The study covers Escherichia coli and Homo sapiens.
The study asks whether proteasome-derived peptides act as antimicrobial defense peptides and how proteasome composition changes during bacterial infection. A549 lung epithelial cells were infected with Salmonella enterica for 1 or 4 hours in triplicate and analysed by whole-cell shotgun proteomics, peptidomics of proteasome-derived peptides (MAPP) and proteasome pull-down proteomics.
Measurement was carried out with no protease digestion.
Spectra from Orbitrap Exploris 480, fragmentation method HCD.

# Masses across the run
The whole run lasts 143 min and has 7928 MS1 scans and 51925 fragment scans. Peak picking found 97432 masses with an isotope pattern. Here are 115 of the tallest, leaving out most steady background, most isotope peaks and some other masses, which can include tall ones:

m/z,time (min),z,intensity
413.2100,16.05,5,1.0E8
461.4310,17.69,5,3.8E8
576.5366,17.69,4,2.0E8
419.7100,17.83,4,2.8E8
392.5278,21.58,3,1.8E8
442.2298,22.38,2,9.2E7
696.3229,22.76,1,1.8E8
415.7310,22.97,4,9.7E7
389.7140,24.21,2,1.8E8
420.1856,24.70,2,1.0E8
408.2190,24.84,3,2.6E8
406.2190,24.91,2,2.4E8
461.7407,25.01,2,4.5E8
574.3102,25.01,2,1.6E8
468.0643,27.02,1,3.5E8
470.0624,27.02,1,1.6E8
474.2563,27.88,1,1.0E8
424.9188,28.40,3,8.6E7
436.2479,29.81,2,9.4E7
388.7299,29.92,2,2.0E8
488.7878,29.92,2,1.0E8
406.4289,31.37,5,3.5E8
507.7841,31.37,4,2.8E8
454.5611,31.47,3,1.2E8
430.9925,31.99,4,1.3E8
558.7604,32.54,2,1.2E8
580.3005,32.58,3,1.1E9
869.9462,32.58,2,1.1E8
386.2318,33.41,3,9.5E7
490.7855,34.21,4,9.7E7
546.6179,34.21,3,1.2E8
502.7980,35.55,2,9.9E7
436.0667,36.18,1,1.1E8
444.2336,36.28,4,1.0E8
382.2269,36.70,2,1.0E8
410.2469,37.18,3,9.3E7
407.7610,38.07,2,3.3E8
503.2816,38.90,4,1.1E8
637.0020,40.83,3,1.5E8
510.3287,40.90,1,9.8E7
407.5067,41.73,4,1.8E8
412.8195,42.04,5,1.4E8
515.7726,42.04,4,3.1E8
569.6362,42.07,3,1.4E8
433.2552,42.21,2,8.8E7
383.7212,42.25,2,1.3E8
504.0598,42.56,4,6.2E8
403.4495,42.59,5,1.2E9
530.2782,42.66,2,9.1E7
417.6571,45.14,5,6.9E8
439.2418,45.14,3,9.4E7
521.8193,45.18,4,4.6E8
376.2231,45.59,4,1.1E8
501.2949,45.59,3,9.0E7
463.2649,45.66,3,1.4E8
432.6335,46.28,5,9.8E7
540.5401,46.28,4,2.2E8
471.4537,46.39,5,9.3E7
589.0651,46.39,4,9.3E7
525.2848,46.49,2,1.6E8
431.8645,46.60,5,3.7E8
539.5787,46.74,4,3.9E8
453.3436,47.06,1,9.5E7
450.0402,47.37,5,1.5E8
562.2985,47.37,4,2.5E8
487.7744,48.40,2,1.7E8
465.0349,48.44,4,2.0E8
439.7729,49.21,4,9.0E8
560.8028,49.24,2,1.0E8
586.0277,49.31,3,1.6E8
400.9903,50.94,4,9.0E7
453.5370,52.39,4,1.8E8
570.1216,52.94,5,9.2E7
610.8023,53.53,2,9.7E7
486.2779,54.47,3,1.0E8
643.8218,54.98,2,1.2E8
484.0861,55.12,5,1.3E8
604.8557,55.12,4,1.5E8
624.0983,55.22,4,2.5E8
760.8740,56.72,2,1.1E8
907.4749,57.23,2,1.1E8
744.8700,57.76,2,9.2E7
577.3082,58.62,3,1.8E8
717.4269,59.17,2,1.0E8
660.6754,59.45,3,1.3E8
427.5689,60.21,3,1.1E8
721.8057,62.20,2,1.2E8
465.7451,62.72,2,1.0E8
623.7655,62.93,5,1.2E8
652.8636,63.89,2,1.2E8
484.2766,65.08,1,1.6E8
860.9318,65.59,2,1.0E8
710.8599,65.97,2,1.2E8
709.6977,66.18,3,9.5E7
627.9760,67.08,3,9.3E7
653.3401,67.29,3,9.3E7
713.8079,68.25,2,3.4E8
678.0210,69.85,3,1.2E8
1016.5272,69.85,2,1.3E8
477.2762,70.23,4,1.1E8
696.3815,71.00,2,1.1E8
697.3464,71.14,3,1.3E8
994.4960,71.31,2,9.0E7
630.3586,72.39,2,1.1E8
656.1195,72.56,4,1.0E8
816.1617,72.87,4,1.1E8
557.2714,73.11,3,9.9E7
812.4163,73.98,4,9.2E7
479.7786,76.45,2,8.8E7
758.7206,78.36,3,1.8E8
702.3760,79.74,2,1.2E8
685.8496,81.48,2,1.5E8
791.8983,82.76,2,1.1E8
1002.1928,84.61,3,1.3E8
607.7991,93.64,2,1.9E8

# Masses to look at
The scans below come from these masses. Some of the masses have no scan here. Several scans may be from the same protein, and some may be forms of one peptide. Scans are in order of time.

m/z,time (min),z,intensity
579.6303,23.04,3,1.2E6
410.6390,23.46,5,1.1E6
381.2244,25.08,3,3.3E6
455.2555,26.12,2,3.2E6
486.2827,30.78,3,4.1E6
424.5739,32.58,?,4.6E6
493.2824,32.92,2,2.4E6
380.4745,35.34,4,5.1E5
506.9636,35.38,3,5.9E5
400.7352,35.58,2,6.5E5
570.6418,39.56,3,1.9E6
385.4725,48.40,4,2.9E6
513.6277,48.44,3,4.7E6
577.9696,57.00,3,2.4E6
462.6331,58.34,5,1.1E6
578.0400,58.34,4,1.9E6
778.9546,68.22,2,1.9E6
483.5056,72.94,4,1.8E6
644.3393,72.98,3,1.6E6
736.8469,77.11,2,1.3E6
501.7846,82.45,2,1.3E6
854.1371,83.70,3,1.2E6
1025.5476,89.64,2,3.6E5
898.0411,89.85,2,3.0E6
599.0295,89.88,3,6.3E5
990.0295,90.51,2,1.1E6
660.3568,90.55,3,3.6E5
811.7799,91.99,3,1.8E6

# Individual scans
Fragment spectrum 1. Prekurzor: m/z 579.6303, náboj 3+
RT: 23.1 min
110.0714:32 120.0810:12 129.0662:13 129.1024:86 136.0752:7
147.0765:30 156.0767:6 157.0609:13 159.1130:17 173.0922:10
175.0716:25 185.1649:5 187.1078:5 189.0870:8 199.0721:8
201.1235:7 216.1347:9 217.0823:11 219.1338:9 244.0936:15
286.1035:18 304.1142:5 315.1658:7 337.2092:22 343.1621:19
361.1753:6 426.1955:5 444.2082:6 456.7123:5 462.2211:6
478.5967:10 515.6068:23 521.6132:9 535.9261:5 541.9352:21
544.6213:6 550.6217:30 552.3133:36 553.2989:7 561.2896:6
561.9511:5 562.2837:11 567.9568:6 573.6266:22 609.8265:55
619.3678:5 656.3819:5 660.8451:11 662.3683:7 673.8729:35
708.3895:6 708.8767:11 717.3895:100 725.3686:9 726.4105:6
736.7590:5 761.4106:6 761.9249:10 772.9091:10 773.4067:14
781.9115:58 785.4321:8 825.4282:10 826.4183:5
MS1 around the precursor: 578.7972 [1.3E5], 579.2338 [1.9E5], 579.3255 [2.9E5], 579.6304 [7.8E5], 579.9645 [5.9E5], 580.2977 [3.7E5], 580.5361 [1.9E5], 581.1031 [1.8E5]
ID: SSESKDTSLETRRQL
Certainty: high, 99%
Fragment assignments: 147.0765 [a2] | 157.0609 [b2-H2O] | 175.0716 [b2] | 189.0870 [int(TS)] | 199.0721 [int(SE-H2O)] | 201.1235 [int(SL)] | 216.1347 [int(SK)] | 217.0823 [int(SE)] | 286.1035 [b3-H2O] | 304.1142 [b3] | 337.2092 [y5^2] | 478.5967 [y12^3] | 521.6132 [y13^3] | 550.6217 [y14^3] | 552.3133 [y9^2] | 573.6266 [prec-H2O^3] | 609.8265 [y10^2] | 656.3819 [y5-NH3] | 673.8729 [y11^2] | 708.3895 [y12-H2O^2] | 708.8767 [y12-NH3^2] | 717.3895 [y12^2] | 772.9091 [y13-H2O^2] | 773.4067 [y13-H2O^2 13C] | 781.9115 [y13^2] | 785.4321 [y6-NH3] | 825.4282 [y14^2]

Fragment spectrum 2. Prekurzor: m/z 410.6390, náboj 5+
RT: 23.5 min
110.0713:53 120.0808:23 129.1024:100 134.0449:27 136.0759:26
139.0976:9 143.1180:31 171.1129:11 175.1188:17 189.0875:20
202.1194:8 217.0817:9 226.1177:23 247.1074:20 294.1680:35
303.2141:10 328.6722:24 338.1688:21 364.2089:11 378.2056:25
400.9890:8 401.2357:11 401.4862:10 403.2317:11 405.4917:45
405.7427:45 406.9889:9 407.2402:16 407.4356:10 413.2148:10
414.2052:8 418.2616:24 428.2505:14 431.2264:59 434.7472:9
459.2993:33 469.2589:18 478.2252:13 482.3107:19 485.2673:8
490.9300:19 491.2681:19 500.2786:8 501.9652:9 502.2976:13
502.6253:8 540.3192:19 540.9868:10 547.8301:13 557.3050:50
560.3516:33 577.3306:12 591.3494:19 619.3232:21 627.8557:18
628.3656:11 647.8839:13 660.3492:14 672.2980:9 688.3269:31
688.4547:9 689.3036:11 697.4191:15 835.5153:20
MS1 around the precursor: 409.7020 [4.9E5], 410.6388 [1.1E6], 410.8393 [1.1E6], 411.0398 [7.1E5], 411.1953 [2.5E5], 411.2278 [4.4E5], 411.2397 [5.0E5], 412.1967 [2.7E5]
ID: RHHPQVLSMKFKTGVKR
Certainty: high, 99%
Fragment assignments: 110.0713 [imm H] | 120.0808 [imm F] | 175.1188 [y1] | 226.1177 [int(PQ)] | 294.1680 [b2] | 303.2141 [y2] | 328.6722 [b5^2] | 378.2056 [b6^2] | 403.2317 [a3] | 407.2402 [prec-NH3^5] | 413.2148 [b3-H2O] | 414.2052 [b3-NH3] | 418.2616 [y7^2] | 428.2505 [int(QVLS)] | 431.2264 [b3] | 434.7472 [b7^2] | 459.2993 [y4] | 469.2589 [b8-H2O^2] | 482.3107 [y8^2] | 540.3192 [y14^3] | 547.8301 [y9^2] | 560.3516 [y5] | 591.3494 [y10^2] | 647.8839 [y11^2] | 688.4547 [y6] | 697.4191 [y12^2] | 835.5153 [y7]

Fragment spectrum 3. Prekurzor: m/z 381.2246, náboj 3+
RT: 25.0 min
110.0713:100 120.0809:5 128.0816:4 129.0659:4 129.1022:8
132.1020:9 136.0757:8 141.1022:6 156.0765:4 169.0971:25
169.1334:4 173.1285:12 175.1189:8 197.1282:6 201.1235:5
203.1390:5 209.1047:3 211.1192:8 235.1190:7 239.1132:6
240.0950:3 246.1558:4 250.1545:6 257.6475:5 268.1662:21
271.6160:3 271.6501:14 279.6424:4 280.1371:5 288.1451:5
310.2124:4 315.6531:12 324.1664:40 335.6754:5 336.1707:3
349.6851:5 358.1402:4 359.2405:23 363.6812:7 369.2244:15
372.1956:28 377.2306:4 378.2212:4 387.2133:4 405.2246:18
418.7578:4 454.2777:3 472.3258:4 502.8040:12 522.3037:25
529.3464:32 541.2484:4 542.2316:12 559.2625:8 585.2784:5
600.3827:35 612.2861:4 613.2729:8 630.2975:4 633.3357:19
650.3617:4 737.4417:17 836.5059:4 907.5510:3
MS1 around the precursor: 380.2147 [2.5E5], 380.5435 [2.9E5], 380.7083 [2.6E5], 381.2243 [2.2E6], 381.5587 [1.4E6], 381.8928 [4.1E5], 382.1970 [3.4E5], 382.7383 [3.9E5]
ID: HPAVHAGILAR
Certainty: high, 99%
Fragment assignments: 110.0713 [imm H] | 129.0659 [int(AG)] | 141.1022 [int(PA-CO)] | 169.0971 [int(PA)] | 175.1189 [y1] | 209.1047 [int(HA)] | 235.1190 [b2] | 246.1558 [y2] | 268.1662 [int(PAV)] | 288.1451 [b3-H2O] | 335.6754 [b7^2] | 359.2405 [y3] | 369.2244 [y7^2] | 377.2306 [a4] | 387.2133 [b4-H2O] | 405.2246 [b4] | 418.7578 [y8^2] | 454.2777 [y9^2] | 472.3258 [y4] | 502.8040 [y10^2] | 529.3464 [y5] | 600.3827 [y6] | 737.4417 [y7] | 836.5059 [y8] | 907.5510 [y9]

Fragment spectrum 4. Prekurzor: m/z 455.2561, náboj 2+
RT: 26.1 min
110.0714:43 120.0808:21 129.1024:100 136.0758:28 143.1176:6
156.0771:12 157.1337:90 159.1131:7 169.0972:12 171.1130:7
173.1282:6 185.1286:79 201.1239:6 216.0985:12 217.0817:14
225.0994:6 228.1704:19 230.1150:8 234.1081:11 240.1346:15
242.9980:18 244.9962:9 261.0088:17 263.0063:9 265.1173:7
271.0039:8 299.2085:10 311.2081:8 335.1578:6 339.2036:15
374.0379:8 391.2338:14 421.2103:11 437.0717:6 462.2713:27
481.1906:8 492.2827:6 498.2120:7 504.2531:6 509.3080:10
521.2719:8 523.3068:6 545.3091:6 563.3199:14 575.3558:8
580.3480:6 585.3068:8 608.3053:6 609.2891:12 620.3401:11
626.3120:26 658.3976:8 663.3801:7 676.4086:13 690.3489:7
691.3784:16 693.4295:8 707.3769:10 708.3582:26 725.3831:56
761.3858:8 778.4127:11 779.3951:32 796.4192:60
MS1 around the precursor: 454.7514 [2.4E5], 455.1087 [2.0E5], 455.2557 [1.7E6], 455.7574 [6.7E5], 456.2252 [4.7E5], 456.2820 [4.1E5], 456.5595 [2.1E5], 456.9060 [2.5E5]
ID: IAVKYTQS
Certainty: high, 99%
Fragment assignments: 136.0758 [imm Y] | 143.1176 [int(AV-CO)] | 157.1337 [a2] | 171.1130 [int(AV)] | 185.1286 [b2] | 216.0985 [y2-H2O] | 217.0817 [y2-NH3] | 228.1704 [int(VK)] | 230.1150 [int(TQ)] | 234.1081 [y2] | 265.1173 [int(YT)] | 299.2085 [int(AVK)] | 335.1578 [y3] | 391.2338 [int(VKY)] | 462.2713 [int(AVKY)] | 481.1906 [y4-NH3] | 492.2827 [int(VKYT)] | 521.2719 [int(KYTQ)] | 575.3558 [b5] | 608.3053 [y5-H2O] | 609.2891 [y5-NH3] | 626.3120 [y5] | 658.3976 [b6-H2O] | 676.4086 [b6] | 707.3769 [y6-H2O] | 708.3582 [y6-NH3] | 725.3831 [y6] | 778.4127 [y7-H2O] | 779.3951 [y7-NH3] | 796.4192 [y7]

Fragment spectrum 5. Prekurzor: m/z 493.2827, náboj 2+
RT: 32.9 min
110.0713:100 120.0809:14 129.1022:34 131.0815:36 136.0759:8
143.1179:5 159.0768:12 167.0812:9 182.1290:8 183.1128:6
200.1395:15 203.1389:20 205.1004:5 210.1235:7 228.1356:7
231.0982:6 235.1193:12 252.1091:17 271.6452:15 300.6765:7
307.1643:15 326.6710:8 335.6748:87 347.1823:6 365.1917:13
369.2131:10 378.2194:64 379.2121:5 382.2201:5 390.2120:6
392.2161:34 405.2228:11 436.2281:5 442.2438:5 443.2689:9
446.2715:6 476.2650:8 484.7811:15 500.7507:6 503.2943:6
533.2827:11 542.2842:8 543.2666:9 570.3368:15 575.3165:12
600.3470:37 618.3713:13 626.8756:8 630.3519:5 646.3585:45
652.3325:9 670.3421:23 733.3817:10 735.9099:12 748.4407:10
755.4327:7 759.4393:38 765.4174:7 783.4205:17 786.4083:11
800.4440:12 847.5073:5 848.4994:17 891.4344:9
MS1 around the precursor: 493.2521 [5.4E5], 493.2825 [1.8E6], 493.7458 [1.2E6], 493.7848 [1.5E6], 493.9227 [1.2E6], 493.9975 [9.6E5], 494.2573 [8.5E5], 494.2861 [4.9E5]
Compared with scan 3, the neutral mass is about 156.10 Da lighter. The peaks in common include that scan's b2, b4 and b7^2. Shifted by that mass: scan 3's y3 to 203.1389 (y2 here).
ID: HPAVHAGILA
Certainty: high, 99%
Fragment assignments: 110.0713 [imm H] | 203.1389 [y2] | 235.1193 [b2] | 271.6452 [b5^2] | 307.1643 [b6^2] | 326.6710 [b7-H2O^2] | 335.6748 [b7^2] | 365.1917 [int(VHAG)] | 379.2121 [int(AVHA)] | 392.2161 [b8^2] | 405.2228 [b4] | 476.2650 [int(PAVHA)] | 533.2827 [int(PAVHAG)] | 542.2842 [b5] | 652.3325 [b7-H2O] | 670.3421 [b7] | 755.4327 [a8] | 765.4174 [b8-H2O] | 783.4205 [b8] | 848.4994 [y9]

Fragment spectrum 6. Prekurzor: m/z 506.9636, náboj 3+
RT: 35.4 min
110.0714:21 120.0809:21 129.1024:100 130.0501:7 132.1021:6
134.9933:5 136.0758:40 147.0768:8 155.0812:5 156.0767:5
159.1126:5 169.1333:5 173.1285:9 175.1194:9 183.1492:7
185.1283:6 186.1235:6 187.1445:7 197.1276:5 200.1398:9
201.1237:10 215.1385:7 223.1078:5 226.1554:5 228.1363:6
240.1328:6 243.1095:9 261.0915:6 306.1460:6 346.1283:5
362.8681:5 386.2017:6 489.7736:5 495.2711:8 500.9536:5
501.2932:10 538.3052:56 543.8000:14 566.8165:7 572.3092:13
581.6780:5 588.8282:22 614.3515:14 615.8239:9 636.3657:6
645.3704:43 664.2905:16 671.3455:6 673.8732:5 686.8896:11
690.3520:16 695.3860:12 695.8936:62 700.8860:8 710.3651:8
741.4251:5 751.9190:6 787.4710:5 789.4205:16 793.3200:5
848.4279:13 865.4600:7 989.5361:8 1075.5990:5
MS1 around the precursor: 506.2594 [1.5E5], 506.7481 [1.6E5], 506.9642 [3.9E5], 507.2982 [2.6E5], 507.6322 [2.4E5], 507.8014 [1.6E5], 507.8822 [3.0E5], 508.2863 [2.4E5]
ID: KTLTPISAAYARAR
Certainty: high, 99%
Fragment assignments: 136.0758 [imm Y] | 175.1194 [y1] | 306.1460 [int(AAY)] | 489.7736 [y9^2] | 500.9536 [prec-H2O^3] | 501.2932 [prec-NH3^3] | 538.3052 [y10^2] | 588.8282 [y11^2] | 636.3657 [y5] | 645.3704 [y12^2] | 686.8896 [y13-H2O^2] | 695.8936 [y13^2] | 848.4279 [y8-NH3] | 865.4600 [y8] | 1075.5990 [y10]

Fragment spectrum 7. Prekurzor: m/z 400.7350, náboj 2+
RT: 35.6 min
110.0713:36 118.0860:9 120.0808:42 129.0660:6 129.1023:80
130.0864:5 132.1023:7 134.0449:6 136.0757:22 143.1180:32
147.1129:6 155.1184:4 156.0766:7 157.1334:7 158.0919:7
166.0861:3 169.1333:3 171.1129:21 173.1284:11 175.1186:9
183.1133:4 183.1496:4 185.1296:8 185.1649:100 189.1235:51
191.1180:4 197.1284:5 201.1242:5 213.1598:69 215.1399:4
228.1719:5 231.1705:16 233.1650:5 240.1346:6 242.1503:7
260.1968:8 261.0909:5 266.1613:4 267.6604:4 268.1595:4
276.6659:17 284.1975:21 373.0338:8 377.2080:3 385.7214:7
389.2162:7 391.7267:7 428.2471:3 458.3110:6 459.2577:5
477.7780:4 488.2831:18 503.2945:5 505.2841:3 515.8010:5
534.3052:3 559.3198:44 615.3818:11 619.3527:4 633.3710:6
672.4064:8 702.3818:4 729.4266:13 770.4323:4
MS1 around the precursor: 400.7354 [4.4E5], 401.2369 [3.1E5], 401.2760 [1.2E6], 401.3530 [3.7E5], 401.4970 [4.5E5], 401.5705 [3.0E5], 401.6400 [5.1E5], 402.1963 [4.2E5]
ID: AGLAVRDV
Certainty: fairly high, 90%
Fragment assignments: 118.0860 [y1] | 129.0660 [b2] | 242.1503 [b3] | 389.2162 [y3] | 391.7267 [prec-H2O^2] | 488.2831 [y4] | 559.3198 [y5] | 672.4064 [y6] | 729.4266 [y7]

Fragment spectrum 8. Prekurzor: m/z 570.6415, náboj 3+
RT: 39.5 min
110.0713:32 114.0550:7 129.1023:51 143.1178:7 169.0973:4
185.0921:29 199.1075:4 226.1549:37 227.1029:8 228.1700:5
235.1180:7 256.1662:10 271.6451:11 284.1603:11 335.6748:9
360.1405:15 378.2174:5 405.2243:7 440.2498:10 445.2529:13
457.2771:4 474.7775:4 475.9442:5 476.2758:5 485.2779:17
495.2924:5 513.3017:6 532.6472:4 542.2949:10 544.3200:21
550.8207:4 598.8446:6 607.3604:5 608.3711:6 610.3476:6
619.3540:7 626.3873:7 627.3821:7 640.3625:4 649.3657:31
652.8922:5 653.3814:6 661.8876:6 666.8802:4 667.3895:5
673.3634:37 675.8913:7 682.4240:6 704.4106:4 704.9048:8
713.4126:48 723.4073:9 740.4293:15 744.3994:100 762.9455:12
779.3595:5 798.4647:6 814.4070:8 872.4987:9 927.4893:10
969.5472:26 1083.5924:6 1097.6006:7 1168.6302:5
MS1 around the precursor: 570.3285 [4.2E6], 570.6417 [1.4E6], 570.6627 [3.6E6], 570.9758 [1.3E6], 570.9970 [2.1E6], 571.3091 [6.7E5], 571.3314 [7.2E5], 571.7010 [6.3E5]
Relative to scan 3, the neutral mass is about 568.25 Da heavier. Recurring here: scan 3's b2, b4 and b7^2. Moved by the same mass: that scan's y2 to 814.4070 (y7 here), y3 to 927.4893 (y8 here), y5 to 1097.6006 (y10 here), y6 to 1168.6302 (y11 here).
ID: HPAVHAGILARNIPED
Certainty: high, 99%
Fragment assignments: 110.0713 [imm H] | 235.1180 [b2] | 271.6451 [b5^2] | 335.6748 [b7^2] | 360.1405 [y3] | 405.2243 [b4] | 610.3476 [b12-H2O^2] | 619.3540 [b12^2] | 666.8802 [b13-H2O^2] | 675.8913 [b13^2] | 814.4070 [y7] | 927.4893 [y8] | 1097.6006 [y10] | 1168.6302 [y11]

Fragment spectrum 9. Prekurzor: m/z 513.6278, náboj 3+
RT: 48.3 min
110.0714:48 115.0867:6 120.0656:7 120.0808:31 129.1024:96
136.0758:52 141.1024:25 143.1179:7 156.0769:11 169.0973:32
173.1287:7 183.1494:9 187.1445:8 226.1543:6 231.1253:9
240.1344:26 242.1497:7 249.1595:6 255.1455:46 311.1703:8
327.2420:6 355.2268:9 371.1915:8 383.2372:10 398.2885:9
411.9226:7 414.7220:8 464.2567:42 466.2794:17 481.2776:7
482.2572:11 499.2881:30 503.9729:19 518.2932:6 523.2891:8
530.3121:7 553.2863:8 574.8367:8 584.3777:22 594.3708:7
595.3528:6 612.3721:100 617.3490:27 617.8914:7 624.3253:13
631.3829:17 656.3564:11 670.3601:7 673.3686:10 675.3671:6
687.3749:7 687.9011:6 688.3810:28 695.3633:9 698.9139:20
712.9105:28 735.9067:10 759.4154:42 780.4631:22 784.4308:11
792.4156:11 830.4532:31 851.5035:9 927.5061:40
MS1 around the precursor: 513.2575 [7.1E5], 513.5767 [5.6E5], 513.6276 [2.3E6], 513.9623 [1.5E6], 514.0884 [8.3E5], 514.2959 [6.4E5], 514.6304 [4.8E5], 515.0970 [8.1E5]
ID: KEALGIPAAASFKHV
Certainty: high, 99%
Fragment assignments: 110.0714 [imm H] | 120.0808 [imm F] | 141.1024 [int(PA-CO)] | 169.0973 [int(PA)] | 240.1344 [b2-H2O] | 242.1497 [int(ALG)] | 255.1455 [y2] | 311.1703 [b3-H2O] | 371.1915 [int(EALG)] | 383.2372 [y3] | 464.2567 [y9^2] | 481.2776 [b5-H2O] | 482.2572 [b5-NH3] | 499.2881 [b5] | 530.3121 [y4] | 584.3777 [a6] | 612.3721 [b6] | 688.3810 [y6] | 759.4154 [y7] | 780.4631 [b8] | 830.4532 [y8] | 851.5035 [b9] | 927.5061 [y9]

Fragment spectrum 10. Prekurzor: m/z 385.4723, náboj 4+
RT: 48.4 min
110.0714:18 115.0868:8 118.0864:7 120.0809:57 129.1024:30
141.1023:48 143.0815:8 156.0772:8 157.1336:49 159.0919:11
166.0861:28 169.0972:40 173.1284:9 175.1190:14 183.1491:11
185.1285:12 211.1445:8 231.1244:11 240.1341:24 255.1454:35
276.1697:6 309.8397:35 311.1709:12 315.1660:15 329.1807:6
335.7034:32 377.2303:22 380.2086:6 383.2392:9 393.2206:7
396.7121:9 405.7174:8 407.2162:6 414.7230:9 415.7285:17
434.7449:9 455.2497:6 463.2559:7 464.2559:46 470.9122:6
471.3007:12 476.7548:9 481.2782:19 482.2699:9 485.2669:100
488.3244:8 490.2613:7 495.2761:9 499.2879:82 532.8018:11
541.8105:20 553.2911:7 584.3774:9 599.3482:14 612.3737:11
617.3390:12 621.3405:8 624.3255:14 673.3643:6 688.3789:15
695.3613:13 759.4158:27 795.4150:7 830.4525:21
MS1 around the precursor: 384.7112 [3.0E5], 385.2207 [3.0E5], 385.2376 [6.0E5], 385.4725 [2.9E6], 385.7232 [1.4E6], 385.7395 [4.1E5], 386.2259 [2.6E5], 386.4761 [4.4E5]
The same neutral mass as scan 9, at another charge and at about the same time. The peaks in common include scan 9's b5, b6, y2, y3, y6, y7, y8 and y9^2.
ID: KEALGIPAAASFKHV
Certainty: high, 99%
Fragment assignments: 110.0714 [imm H] | 115.0868 [int(AA-CO)] | 118.0864 [y1] | 120.0809 [imm F] | 141.1023 [int(PA-CO)] | 143.0815 [int(AA)] | 157.1336 [int(AL-CO)] | 169.0972 [int(PA)] | 183.1491 [int(IP-CO)] | 185.1285 [int(AL)] | 211.1445 [int(IP)] | 240.1341 [b2-H2O] | 255.1454 [y2] | 276.1697 [int(FK)] | 309.8397 [y9^3] | 311.1709 [b3-H2O] | 329.1807 [b3] | 380.2086 [y7^2] | 383.2392 [y3] | 407.2162 [y8-NH3^2] | 415.7285 [y8^2] | 455.2497 [y9-H2O^2] | 464.2559 [y9^2] | 481.2782 [b5-H2O] | 499.2879 [b5] | 584.3774 [a6] | 612.3737 [b6] | 617.3390 [y5] | 688.3789 [y6] | 759.4158 [y7] | 830.4525 [y8]

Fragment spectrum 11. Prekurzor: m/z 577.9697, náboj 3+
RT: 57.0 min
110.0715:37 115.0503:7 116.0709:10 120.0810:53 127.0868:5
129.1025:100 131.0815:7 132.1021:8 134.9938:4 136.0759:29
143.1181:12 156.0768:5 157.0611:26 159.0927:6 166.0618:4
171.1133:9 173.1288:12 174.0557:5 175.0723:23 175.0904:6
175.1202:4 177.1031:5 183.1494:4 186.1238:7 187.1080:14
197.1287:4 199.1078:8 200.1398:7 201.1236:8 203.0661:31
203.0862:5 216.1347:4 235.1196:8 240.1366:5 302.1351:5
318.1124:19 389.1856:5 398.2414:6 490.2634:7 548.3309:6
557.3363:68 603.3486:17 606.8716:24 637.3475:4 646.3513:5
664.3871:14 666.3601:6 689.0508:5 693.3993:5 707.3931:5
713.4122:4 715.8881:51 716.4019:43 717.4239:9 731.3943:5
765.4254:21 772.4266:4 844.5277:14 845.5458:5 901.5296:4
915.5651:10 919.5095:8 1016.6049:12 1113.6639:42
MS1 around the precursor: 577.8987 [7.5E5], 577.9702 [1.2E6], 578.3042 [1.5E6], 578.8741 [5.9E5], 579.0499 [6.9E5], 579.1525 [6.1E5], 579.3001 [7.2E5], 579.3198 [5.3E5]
ID: SDVCDVPTAKIISREV
Certainty: high, 99%
Fragment assignments: 175.0723 [a2] | 203.0661 [b2] | 302.1351 [b3] | 318.1124 [int(DVC)] | 398.2414 [int(PTAK)] | 490.2634 [y4] | 548.3309 [y10-H2O^2] | 557.3363 [y10^2] | 603.3486 [y5] | 606.8716 [y11^2] | 664.3871 [y12^2] | 715.8881 [y13^2] | 765.4254 [y14^2] | 844.5277 [y7] | 915.5651 [y8] | 1016.6049 [y9] | 1113.6639 [y10]

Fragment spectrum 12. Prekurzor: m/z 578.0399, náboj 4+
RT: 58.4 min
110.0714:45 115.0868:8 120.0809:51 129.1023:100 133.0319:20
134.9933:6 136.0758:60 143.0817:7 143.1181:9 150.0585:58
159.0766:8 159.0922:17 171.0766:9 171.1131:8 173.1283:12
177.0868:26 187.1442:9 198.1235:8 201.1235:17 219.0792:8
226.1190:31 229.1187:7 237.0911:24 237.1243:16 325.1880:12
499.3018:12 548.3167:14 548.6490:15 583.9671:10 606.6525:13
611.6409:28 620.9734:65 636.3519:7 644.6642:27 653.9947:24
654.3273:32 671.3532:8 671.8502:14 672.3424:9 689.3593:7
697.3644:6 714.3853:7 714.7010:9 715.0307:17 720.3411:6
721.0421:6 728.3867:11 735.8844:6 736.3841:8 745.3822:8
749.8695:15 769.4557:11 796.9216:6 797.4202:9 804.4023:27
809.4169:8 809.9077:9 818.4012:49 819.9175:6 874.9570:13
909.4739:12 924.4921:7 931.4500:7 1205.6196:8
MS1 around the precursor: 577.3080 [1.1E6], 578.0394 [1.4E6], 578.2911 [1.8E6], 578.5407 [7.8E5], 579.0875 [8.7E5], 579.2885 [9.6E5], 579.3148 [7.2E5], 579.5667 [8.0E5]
ID: AGDKANYWWLRHHPQVLSM
Certainty: fairly high, 90%
Fragment assignments: 110.0714 [imm H] | 136.0758 [imm Y] | 150.0585 [y1] | 159.0922 [imm W] | 219.0792 [y2-H2O] | 237.0911 [y2] | 325.1880 [int(PQV)] | 620.9734 [b15^3] | 653.9947 [b16^3] | 654.3273 [b16^3 13C] | 672.3424 [b11-H2O^2] | 689.3593 [y16^3] | 720.3411 [b7] | 749.8695 [b12^2] | 818.4012 [b13^2] | 931.4500 [y8-NH3]

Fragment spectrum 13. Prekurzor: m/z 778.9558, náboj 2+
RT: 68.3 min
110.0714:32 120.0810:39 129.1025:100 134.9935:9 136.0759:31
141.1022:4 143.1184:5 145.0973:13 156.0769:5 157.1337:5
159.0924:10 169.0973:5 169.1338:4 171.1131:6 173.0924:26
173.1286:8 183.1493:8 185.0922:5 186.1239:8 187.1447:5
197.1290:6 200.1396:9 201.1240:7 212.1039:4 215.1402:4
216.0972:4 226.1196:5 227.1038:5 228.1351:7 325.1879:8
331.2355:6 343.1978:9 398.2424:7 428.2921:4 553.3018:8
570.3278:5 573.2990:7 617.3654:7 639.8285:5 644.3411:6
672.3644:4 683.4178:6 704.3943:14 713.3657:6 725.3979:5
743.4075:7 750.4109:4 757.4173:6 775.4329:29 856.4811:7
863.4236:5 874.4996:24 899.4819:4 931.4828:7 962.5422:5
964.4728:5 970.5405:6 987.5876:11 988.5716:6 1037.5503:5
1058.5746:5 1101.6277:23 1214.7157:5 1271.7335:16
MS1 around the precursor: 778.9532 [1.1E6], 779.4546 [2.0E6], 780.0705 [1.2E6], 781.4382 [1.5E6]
ID: TALGLNLVASGGTAKAL
Certainty: high, 99%
Fragment assignments: 145.0973 [a2] | 173.0924 [b2] | 216.0972 [int(ASG)] | 325.1879 [b4-H2O] | 331.2355 [y3] | 343.1978 [b4] | 398.2424 [int(LGLN)] | 553.3018 [b6-NH3] | 570.3278 [b6] | 617.3654 [y7] | 683.4178 [b7] | 704.3943 [y8] | 757.4173 [y9-H2O] | 775.4329 [y9] | 856.4811 [y10-H2O] | 874.4996 [y10] | 987.5876 [y11] | 1101.6277 [y12] | 1214.7157 [y13] | 1271.7335 [y14]

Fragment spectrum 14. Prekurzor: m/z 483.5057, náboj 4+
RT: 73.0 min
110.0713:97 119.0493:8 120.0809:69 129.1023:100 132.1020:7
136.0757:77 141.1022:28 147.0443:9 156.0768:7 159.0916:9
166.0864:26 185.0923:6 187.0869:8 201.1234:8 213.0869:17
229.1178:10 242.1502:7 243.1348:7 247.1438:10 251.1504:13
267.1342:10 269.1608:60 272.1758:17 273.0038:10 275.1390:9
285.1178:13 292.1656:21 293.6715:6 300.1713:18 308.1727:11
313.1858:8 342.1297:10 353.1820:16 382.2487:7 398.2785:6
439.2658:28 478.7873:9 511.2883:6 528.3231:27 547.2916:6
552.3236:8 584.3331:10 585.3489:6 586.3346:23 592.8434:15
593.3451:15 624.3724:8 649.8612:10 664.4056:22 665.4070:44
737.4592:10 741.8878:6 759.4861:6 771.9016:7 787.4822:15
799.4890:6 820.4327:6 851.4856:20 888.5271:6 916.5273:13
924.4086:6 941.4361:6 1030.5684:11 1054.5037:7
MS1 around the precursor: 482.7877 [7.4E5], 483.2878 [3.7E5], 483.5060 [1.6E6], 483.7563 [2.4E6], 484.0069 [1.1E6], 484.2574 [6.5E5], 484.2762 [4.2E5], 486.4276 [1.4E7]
ID: YKPDENEVRTLFGLHL
Certainty: high, 99%
Fragment assignments: 110.0713 [imm H] | 120.0809 [imm F] | 132.1020 [y1] | 136.0757 [imm Y] | 185.0923 [int(PD-CO)] | 201.1234 [int(EV-CO)] | 213.0869 [int(PD)] | 229.1178 [int(EV)] | 251.1504 [y2-H2O] | 269.1608 [y2] | 275.1390 [b2-NH3] | 292.1656 [b2] | 293.6715 [y5^2] | 308.1727 [int(GLH)] | 342.1297 [int(PDE)] | 382.2487 [y3] | 439.2658 [y4] | 478.7873 [y8^2] | 528.3231 [y9^2] | 547.2916 [y14^3] | 584.3331 [y10-NH3^2] | 586.3346 [y5] | 592.8434 [y10^2] | 593.3451 [y10^2 13C] | 649.8612 [y11^2] | 771.9016 [y13^2] | 820.4327 [y14^2]

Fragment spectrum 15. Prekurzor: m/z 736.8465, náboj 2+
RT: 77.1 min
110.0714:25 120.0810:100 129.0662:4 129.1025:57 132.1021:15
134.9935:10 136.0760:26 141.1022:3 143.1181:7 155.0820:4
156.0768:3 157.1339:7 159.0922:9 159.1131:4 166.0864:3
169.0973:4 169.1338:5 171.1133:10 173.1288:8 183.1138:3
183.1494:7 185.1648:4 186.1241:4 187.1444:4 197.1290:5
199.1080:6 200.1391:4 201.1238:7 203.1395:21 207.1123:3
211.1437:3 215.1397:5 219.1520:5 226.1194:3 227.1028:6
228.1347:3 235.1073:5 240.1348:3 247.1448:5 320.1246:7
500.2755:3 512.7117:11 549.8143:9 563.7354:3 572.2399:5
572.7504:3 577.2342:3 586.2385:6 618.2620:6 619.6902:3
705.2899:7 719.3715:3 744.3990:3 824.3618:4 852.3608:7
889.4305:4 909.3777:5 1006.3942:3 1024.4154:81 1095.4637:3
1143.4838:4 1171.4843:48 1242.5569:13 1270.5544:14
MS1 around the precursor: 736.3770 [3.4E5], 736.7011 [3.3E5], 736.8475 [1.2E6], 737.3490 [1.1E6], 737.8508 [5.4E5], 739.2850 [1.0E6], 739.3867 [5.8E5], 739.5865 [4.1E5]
ID: GADRMSSFGDFVAL
Certainty: high, 99%
Fragment assignments: 120.0810 [imm F] | 129.0662 [b2] | 132.1021 [y1] | 143.1181 [int(VA-CO)] | 171.1133 [int(VA)] | 203.1395 [y2] | 207.1123 [int(SF-CO)] | 235.1073 [int(SF)] | 247.1448 [int(FV)] | 320.1246 [int(FGD)] | 512.7117 [b10^2] | 577.2342 [b11-H2O^2] | 586.2385 [b11^2] | 618.2620 [b6] | 705.2899 [b7] | 852.3608 [b8] | 909.3777 [b9] | 1006.3942 [b10-H2O] | 1024.4154 [b10] | 1143.4838 [a11] | 1171.4843 [b11] | 1242.5569 [a12] | 1270.5544 [b12]

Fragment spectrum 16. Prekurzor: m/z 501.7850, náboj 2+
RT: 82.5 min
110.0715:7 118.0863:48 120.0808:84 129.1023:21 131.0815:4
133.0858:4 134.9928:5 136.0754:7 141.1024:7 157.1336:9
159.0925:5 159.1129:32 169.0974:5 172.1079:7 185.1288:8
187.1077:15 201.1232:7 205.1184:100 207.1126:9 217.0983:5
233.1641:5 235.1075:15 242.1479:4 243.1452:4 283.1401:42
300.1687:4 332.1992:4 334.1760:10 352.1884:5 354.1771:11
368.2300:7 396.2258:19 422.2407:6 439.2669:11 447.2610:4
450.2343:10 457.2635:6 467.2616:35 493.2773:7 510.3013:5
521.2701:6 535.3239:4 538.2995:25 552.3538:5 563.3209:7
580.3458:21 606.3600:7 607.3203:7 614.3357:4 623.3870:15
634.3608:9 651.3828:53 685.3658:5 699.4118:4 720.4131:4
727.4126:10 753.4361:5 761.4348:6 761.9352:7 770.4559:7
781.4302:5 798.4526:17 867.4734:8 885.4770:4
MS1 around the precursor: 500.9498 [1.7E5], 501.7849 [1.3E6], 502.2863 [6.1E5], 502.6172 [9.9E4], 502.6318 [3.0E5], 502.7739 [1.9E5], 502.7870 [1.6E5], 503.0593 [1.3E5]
ID: APGQLALFSV
Certainty: high, 98%
Fragment assignments: 118.0863 [y1] | 120.0808 [imm F] | 141.1024 [a2] | 157.1336 [int(LA-CO)] | 169.0974 [b2] | 185.1288 [int(LA)] | 187.1077 [y2-H2O] | 205.1184 [y2] | 207.1126 [int(FS-CO)] | 217.0983 [int(FS-H2O)] | 235.1075 [int(FS)] | 242.1479 [int(QL)] | 283.1401 [int(PGQ)] | 332.1992 [int(ALF)] | 334.1760 [y3-H2O] | 352.1884 [y3] | 354.1771 [b4] | 396.2258 [int(PGQL)] | 439.2669 [a5] | 447.2610 [y4-H2O] | 450.2343 [b5-NH3] | 467.2616 [b5] | 510.3013 [a6] | 521.2701 [b6-NH3] | 538.2995 [b6] | 580.3458 [int(PGQLAL)] | 623.3870 [a7] | 634.3608 [b7-NH3] | 651.3828 [b7] | 770.4559 [a8] | 781.4302 [b8-NH3] | 798.4526 [b8] | 867.4734 [b9-H2O] | 885.4770 [b9]

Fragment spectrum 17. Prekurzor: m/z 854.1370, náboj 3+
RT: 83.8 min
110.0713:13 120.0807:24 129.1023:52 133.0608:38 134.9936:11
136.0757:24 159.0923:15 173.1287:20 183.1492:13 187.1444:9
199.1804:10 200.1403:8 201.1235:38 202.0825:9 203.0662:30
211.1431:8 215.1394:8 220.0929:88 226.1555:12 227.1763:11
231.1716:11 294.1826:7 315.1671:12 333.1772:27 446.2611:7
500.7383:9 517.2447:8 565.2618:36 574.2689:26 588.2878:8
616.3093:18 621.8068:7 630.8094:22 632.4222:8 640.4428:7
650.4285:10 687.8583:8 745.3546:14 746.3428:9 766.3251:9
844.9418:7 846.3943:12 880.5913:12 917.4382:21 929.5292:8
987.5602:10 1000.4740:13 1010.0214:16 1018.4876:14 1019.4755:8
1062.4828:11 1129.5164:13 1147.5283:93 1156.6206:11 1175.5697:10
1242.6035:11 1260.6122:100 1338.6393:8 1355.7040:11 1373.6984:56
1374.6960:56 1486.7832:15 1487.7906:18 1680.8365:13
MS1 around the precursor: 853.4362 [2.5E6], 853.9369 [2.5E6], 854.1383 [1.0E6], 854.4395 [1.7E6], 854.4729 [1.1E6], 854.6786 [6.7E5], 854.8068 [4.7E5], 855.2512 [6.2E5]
ID: GMNPHQTPAQLYTLQPKLPITVL
Certainty: fairly high, 90%
Fragment assignments: 110.0713 [imm H] | 136.0757 [imm Y] | 231.1716 [y2] | 588.2878 [b11^2] | 880.5913 [y8] | 1062.4828 [b10] | 1156.6206 [b21-H2O^2] | 1175.5697 [b11] | 1338.6393 [b12] | 1680.8365 [b15]
Probable second peptide in the scan: KSWDVETATELLLSN/2 at m/z 853.44, with 133.0608 [y1] | 220.0929 [y2] | 333.1772 [y3] | 446.2611 [y4] | 517.2447 [b4] | 616.3093 [b5] | 745.3546 [b6] | 917.4382 [b8] | 1018.4876 [b9] | 1147.5283 [b10] | 1260.6122 [b11] | 1373.6984 [b12] | 1486.7832 [b13]

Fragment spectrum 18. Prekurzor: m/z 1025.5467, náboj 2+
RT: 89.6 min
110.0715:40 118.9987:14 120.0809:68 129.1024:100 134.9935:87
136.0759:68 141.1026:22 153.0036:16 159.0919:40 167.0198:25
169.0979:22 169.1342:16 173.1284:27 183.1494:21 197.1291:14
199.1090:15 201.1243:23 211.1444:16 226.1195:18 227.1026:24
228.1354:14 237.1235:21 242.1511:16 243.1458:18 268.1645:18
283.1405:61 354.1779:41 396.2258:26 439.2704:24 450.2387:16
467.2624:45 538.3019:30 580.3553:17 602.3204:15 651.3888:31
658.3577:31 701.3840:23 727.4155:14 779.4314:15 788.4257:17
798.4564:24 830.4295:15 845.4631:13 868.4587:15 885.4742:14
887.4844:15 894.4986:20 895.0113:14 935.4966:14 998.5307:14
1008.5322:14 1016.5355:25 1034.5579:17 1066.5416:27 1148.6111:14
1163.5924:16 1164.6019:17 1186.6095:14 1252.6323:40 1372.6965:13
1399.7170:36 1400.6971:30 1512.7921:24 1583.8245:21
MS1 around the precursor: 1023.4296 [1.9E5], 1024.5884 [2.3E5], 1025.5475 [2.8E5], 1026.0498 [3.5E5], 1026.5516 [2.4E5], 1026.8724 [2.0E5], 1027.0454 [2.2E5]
Relative to scan 16, the neutral mass is about 1047.52 Da heavier. Recurring here: scan 16's b2, b4, b5, b6, b7, b8 and b9. Shifted by that mass: that scan's y2 to 1252.6323 (y12 here), y3 to 1399.7170 (y13 here).
ID: APGQLALFSVSDKTGLVEFA
Certainty: high, 99%
Fragment assignments: 120.0809 [imm F] | 141.1026 [a2] | 169.0979 [b2] | 226.1195 [b3] | 237.1235 [y2] | 283.1405 [int(PGQ)] | 354.1779 [b4] | 396.2258 [int(PGQL)] | 439.2704 [a5] | 450.2387 [b5-NH3] | 467.2624 [b5] | 538.3019 [b6] | 651.3888 [b7] | 798.4564 [b8] | 868.4587 [b9-NH3] | 885.4742 [b9] | 1016.5355 [prec-H2O^2] | 1066.5416 [y10] | 1186.6095 [b12] | 1252.6323 [y12] | 1399.7170 [y13] | 1512.7921 [y14] | 1583.8245 [y15]

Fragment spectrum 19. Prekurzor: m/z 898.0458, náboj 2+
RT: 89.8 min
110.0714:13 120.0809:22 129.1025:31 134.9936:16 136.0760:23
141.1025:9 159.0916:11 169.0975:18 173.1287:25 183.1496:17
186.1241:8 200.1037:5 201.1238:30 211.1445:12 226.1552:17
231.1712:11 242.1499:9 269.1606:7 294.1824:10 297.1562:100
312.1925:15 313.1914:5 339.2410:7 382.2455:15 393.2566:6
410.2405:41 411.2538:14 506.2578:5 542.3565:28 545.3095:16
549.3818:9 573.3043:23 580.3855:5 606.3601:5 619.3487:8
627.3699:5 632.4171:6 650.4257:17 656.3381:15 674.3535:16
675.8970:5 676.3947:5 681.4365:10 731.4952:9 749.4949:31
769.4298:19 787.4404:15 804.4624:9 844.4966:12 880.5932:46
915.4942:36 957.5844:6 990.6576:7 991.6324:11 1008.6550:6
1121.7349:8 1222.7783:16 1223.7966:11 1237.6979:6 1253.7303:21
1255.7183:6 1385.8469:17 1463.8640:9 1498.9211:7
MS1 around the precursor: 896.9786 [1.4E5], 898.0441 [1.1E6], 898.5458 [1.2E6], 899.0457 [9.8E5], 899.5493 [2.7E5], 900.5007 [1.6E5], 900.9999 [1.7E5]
ID: PAQLYTLQPKLPITVL
Certainty: fairly high, 90%
Fragment assignments: 136.0760 [imm Y] | 141.1025 [a2] | 169.0975 [b2] | 173.1287 [int(TV-CO)] | 183.1496 [int(LP-CO)] | 200.1037 [int(AQ)] | 201.1238 [int(TV)] | 211.1445 [int(LP)] | 226.1552 [int(PK)] | 231.1712 [y2] | 242.1499 [int(QL)] | 269.1606 [a3] | 294.1824 [int(PIT-H2O)] | 297.1562 [b3] | 312.1925 [int(PIT)] | 339.2410 [int(PKL)] | 382.2455 [a4] | 410.2405 [b4] | 542.3565 [y5] | 545.3095 [a5] | 549.3818 [int(PKLPI)] | 573.3043 [b5] | 627.3699 [b11^2] | 650.4257 [int(PKLPIT)] | 656.3381 [b6-H2O] | 674.3535 [b6] | 675.8970 [b12^2] | 676.3947 [b12^2 13C] | 769.4298 [b7-H2O] | 787.4404 [b7] | 880.5932 [y8] | 915.4942 [b8] | 991.6324 [y9-NH3] | 1008.6550 [y9] | 1121.7349 [y10] | 1222.7783 [y11] | 1253.7303 [b11] | 1385.8469 [y12] | 1463.8640 [b13] | 1498.9211 [y13]

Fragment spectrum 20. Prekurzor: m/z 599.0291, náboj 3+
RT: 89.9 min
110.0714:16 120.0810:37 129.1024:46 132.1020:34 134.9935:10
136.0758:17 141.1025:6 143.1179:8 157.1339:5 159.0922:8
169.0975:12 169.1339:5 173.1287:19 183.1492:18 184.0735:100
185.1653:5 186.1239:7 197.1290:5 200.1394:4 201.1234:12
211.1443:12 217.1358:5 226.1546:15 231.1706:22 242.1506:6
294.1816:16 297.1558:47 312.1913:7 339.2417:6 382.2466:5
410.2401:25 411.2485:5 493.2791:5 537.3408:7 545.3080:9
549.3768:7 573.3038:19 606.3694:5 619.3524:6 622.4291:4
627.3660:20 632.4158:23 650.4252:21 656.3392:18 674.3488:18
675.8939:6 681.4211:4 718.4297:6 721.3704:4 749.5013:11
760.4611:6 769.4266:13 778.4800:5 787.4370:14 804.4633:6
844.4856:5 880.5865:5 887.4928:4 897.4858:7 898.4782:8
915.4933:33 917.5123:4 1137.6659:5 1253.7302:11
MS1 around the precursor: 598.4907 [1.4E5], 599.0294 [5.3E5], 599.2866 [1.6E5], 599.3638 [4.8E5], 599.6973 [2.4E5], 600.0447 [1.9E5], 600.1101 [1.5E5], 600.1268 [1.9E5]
The same neutral mass as scan 19, at another charge and at about the same time. The peaks in common include that scan's b6, b7, b8, b11, b11^2, b12^2, y2 and y8.
ID: PAQLYTLQPKLPITVL
Certainty: high, 99%
Fragment assignments: 132.1020 [y1] | 136.0758 [imm Y] | 141.1025 [a2] | 169.0975 [b2] | 231.1706 [y2] | 294.1816 [int(PIT-H2O)] | 297.1558 [b3] | 312.1913 [int(PIT)] | 339.2417 [int(PKL)] | 382.2466 [a4] | 410.2401 [b4] | 545.3080 [a5] | 549.3768 [int(PKLPI)] | 573.3038 [b5] | 627.3660 [b11^2] | 650.4252 [int(PKLPIT)] | 656.3392 [b6-H2O] | 674.3488 [b6] | 675.8939 [b12^2] | 769.4266 [b7-H2O] | 787.4370 [b7] | 880.5865 [y8] | 897.4858 [b8-H2O] | 915.4933 [b8] | 1253.7302 [b11]

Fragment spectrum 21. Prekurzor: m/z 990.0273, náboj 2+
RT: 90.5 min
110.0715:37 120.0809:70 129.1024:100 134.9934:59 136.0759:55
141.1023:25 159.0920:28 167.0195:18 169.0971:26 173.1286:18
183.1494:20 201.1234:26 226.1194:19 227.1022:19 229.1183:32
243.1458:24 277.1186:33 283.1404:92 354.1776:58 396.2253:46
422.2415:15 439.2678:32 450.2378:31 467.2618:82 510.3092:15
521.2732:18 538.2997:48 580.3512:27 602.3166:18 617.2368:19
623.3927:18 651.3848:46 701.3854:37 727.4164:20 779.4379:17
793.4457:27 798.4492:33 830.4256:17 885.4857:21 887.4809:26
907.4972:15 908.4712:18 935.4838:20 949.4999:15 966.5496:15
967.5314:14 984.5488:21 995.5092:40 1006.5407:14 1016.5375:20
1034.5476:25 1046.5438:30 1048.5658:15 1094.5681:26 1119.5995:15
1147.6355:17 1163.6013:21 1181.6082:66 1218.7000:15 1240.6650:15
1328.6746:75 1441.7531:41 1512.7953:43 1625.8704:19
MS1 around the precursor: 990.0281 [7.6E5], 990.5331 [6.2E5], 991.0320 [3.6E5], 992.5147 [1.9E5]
Relative to scan 18, this peptide measures about 71.04 Da lighter. Shared peaks include scan 18's b2, b3, b4, b5, b6, b7, b8 and b9. Moved by the same mass: scan 18's y10 to 995.5092 (y9 here), y12 to 1181.6082 (y11 here), y13 to 1328.6746 (y12 here), y14 to 1441.7531 (y13 here), y15 to 1512.7953 (y14 here).
ID: APGQLALFSVSDKTGLVEF
Certainty: high, 99%
Fragment assignments: 120.0809 [imm F] | 141.1023 [a2] | 169.0971 [b2] | 201.1234 [int(VE-CO)] | 226.1194 [b3] | 229.1183 [int(VE)] | 277.1186 [y2-H2O] | 283.1404 [int(PGQ)] | 354.1776 [b4] | 396.2253 [int(PGQL)] | 439.2678 [a5] | 450.2378 [b5-NH3] | 467.2618 [b5] | 521.2732 [b6-NH3] | 538.2997 [b6] | 623.3927 [a7] | 651.3848 [b7] | 793.4457 [y7] | 798.4492 [b8] | 885.4857 [b9] | 907.4972 [b18^2] | 908.4712 [y8] | 966.5496 [b10-H2O] | 967.5314 [b10-NH3] | 984.5488 [b10] | 995.5092 [y9] | 1094.5681 [y10] | 1163.6013 [y11-H2O] | 1181.6082 [y11] | 1328.6746 [y12] | 1441.7531 [y13] | 1512.7953 [y14] | 1625.8704 [y15]

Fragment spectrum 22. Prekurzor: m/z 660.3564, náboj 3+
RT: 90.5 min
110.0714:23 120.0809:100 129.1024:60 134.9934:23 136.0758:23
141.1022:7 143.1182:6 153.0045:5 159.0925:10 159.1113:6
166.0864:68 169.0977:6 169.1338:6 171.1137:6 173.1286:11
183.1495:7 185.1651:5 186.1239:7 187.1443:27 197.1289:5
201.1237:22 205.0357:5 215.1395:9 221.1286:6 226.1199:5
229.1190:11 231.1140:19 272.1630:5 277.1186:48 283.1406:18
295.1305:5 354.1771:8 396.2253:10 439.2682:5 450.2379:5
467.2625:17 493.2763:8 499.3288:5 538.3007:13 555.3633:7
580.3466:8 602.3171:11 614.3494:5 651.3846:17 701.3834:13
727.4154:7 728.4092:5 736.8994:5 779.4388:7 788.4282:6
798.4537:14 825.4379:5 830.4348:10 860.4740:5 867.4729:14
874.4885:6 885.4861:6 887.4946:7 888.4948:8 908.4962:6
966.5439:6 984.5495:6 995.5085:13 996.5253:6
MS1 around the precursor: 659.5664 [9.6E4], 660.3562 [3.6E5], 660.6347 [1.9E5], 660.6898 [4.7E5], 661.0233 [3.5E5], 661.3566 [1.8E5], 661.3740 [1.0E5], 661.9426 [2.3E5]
The same neutral mass as scan 21, in a different charge state and at about the same time. Recurring here: scan 21's b4, b5, b6, b7, b8, b9, b10 and y9.
ID: APGQLALFSVSDKTGLVEF
Certainty: high, 99%
Fragment assignments: 120.0809 [imm F] | 141.1022 [a2] | 143.1182 [int(GL-CO)] | 166.0864 [y1] | 169.0977 [b2] | 171.1137 [int(GL)] | 201.1237 [int(VE-CO)] | 226.1199 [b3] | 229.1190 [int(VE)] | 272.1630 [int(TGL)] | 277.1186 [y2-H2O] | 283.1406 [int(PGQ)] | 295.1305 [y2] | 354.1771 [b4] | 396.2253 [int(PGQL)] | 439.2682 [a5] | 450.2379 [b5-NH3] | 467.2625 [b5] | 538.3007 [b6] | 580.3466 [int(PGQLAL)] | 651.3846 [b7] | 736.8994 [b15^2] | 798.4537 [b8] | 867.4729 [b9-H2O] | 885.4861 [b9] | 966.5439 [b10-H2O] | 984.5495 [b10] | 995.5085 [y9]

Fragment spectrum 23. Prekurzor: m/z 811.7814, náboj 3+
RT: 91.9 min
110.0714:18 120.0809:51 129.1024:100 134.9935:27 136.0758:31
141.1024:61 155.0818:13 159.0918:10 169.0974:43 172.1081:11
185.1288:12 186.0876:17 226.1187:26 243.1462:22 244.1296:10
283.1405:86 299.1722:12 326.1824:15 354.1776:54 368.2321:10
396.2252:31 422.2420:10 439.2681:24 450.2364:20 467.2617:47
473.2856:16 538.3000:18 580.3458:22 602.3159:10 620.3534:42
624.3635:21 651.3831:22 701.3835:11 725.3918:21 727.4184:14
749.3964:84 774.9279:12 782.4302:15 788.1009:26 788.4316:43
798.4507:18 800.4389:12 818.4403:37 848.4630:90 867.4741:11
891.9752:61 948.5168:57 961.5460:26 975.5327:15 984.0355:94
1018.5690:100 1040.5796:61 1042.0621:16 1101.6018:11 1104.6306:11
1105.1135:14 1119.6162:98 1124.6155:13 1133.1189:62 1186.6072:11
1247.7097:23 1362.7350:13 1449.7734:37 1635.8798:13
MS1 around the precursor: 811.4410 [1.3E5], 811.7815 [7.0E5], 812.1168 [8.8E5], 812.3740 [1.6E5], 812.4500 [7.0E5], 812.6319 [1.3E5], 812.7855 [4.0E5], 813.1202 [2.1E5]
Against scan 18, this peptide measures about 383.24 Da heavier. The peaks in common include that scan's b2, b3, b4, b5, b6, b7, b8 and b12. Shifted by that mass: scan 18's y2 to 620.3534 (y5 here), y10 to 1449.7734 (y13 here), y12 to 1635.8798 (y15 here).
ID: APGQLALFSVSDKTGLVEFARNL
Certainty: fairly high, 90%
Fragment assignments: 120.0809 [imm F] | 141.1024 [a2] | 155.0818 [int(PG)] | 169.0974 [b2] | 185.1288 [int(LA)] | 186.0876 [int(GQ)] | 226.1187 [b3] | 244.1296 [int(DK)] | 283.1405 [int(PGQ)] | 299.1722 [int(GQL)] | 326.1824 [a4] | 354.1776 [b4] | 396.2252 [int(PGQL)] | 439.2681 [a5] | 450.2364 [b5-NH3] | 467.2617 [b5] | 473.2856 [y4] | 538.3000 [b6] | 580.3458 [int(PGQLAL)] | 620.3534 [y5] | 624.3635 [y11^2] | 651.3831 [b7] | 725.3918 [y13^2] | 749.3964 [y6] | 774.9279 [y14^2] | 788.1009 [y22^3] | 788.4316 [y22^3 13C] | 798.4507 [b8] | 818.4403 [y15^2] | 848.4630 [y7] | 867.4741 [b9-H2O] | 891.9752 [y16^2] | 948.5168 [y17^2] | 961.5460 [y8] | 984.0355 [y18^2] | 1018.5690 [y9] | 1040.5796 [y19^2] | 1101.6018 [y10-H2O] | 1119.6162 [y10] | 1133.1189 [y21^2] | 1186.6072 [b12] | 1247.7097 [y11] | 1362.7350 [y12] | 1449.7734 [y13] | 1635.8798 [y15]

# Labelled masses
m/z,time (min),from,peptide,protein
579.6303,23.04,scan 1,SSESKDTSLETRRQL,ATIC
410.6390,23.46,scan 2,RHHPQVLSMKFKTGVKR,ATIC
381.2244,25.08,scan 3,HPAVHAGILAR,ATIC
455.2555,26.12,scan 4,IAVKYTQS,ATIC
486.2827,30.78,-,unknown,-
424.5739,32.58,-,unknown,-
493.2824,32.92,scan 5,HPAVHAGILA,ATIC
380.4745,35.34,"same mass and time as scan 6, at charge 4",KTLTPISAAYARAR,ATIC
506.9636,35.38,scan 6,KTLTPISAAYARAR,ATIC
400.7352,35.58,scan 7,AGLAVRDV,ATIC
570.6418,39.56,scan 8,HPAVHAGILARNIPED,ATIC
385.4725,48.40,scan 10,KEALGIPAAASFKHV,ATIC
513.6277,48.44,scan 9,KEALGIPAAASFKHV,ATIC
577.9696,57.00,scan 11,SDVCDVPTAKIISREV,ATIC
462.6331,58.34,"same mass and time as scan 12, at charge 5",AGDKANYWWLRHHPQVLSM,ATIC
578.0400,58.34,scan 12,AGDKANYWWLRHHPQVLSM,ATIC
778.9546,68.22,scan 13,TALGLNLVASGGTAKAL,ATIC
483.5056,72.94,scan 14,YKPDENEVRTLFGLHL,ATIC
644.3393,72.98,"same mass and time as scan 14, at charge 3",YKPDENEVRTLFGLHL,ATIC
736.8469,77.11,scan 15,GADRMSSFGDFVAL,ATIC
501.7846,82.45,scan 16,APGQLALFSV,ATIC
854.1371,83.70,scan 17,GMNPHQTPAQLYTLQPKLPITVL,ATIC
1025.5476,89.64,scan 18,APGQLALFSVSDKTGLVEFA,ATIC
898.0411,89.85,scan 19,PAQLYTLQPKLPITVL,ATIC
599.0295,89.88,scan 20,PAQLYTLQPKLPITVL,ATIC
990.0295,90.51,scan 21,APGQLALFSVSDKTGLVEF,ATIC
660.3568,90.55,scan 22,APGQLALFSVSDKTGLVEF,ATIC
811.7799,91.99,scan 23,APGQLALFSVSDKTGLVEFARNL,ATIC

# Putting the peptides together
- Scans 1, 2, 3, 4, 5, 6, 7, 8, 9, 10, 11, 12, 13, 14, 15, 16, 17, 18, 19, 20, 21, 22 and 23: 20 peptides of Bifunctional purine biosynthesis protein ATIC (ATIC, P31939). These scans cover residues 2-41, 44-51, 69-84, 160-174, 209-231, 254-268, 294-337, 371-386, 423-430 and 458-484 of its 592 residues.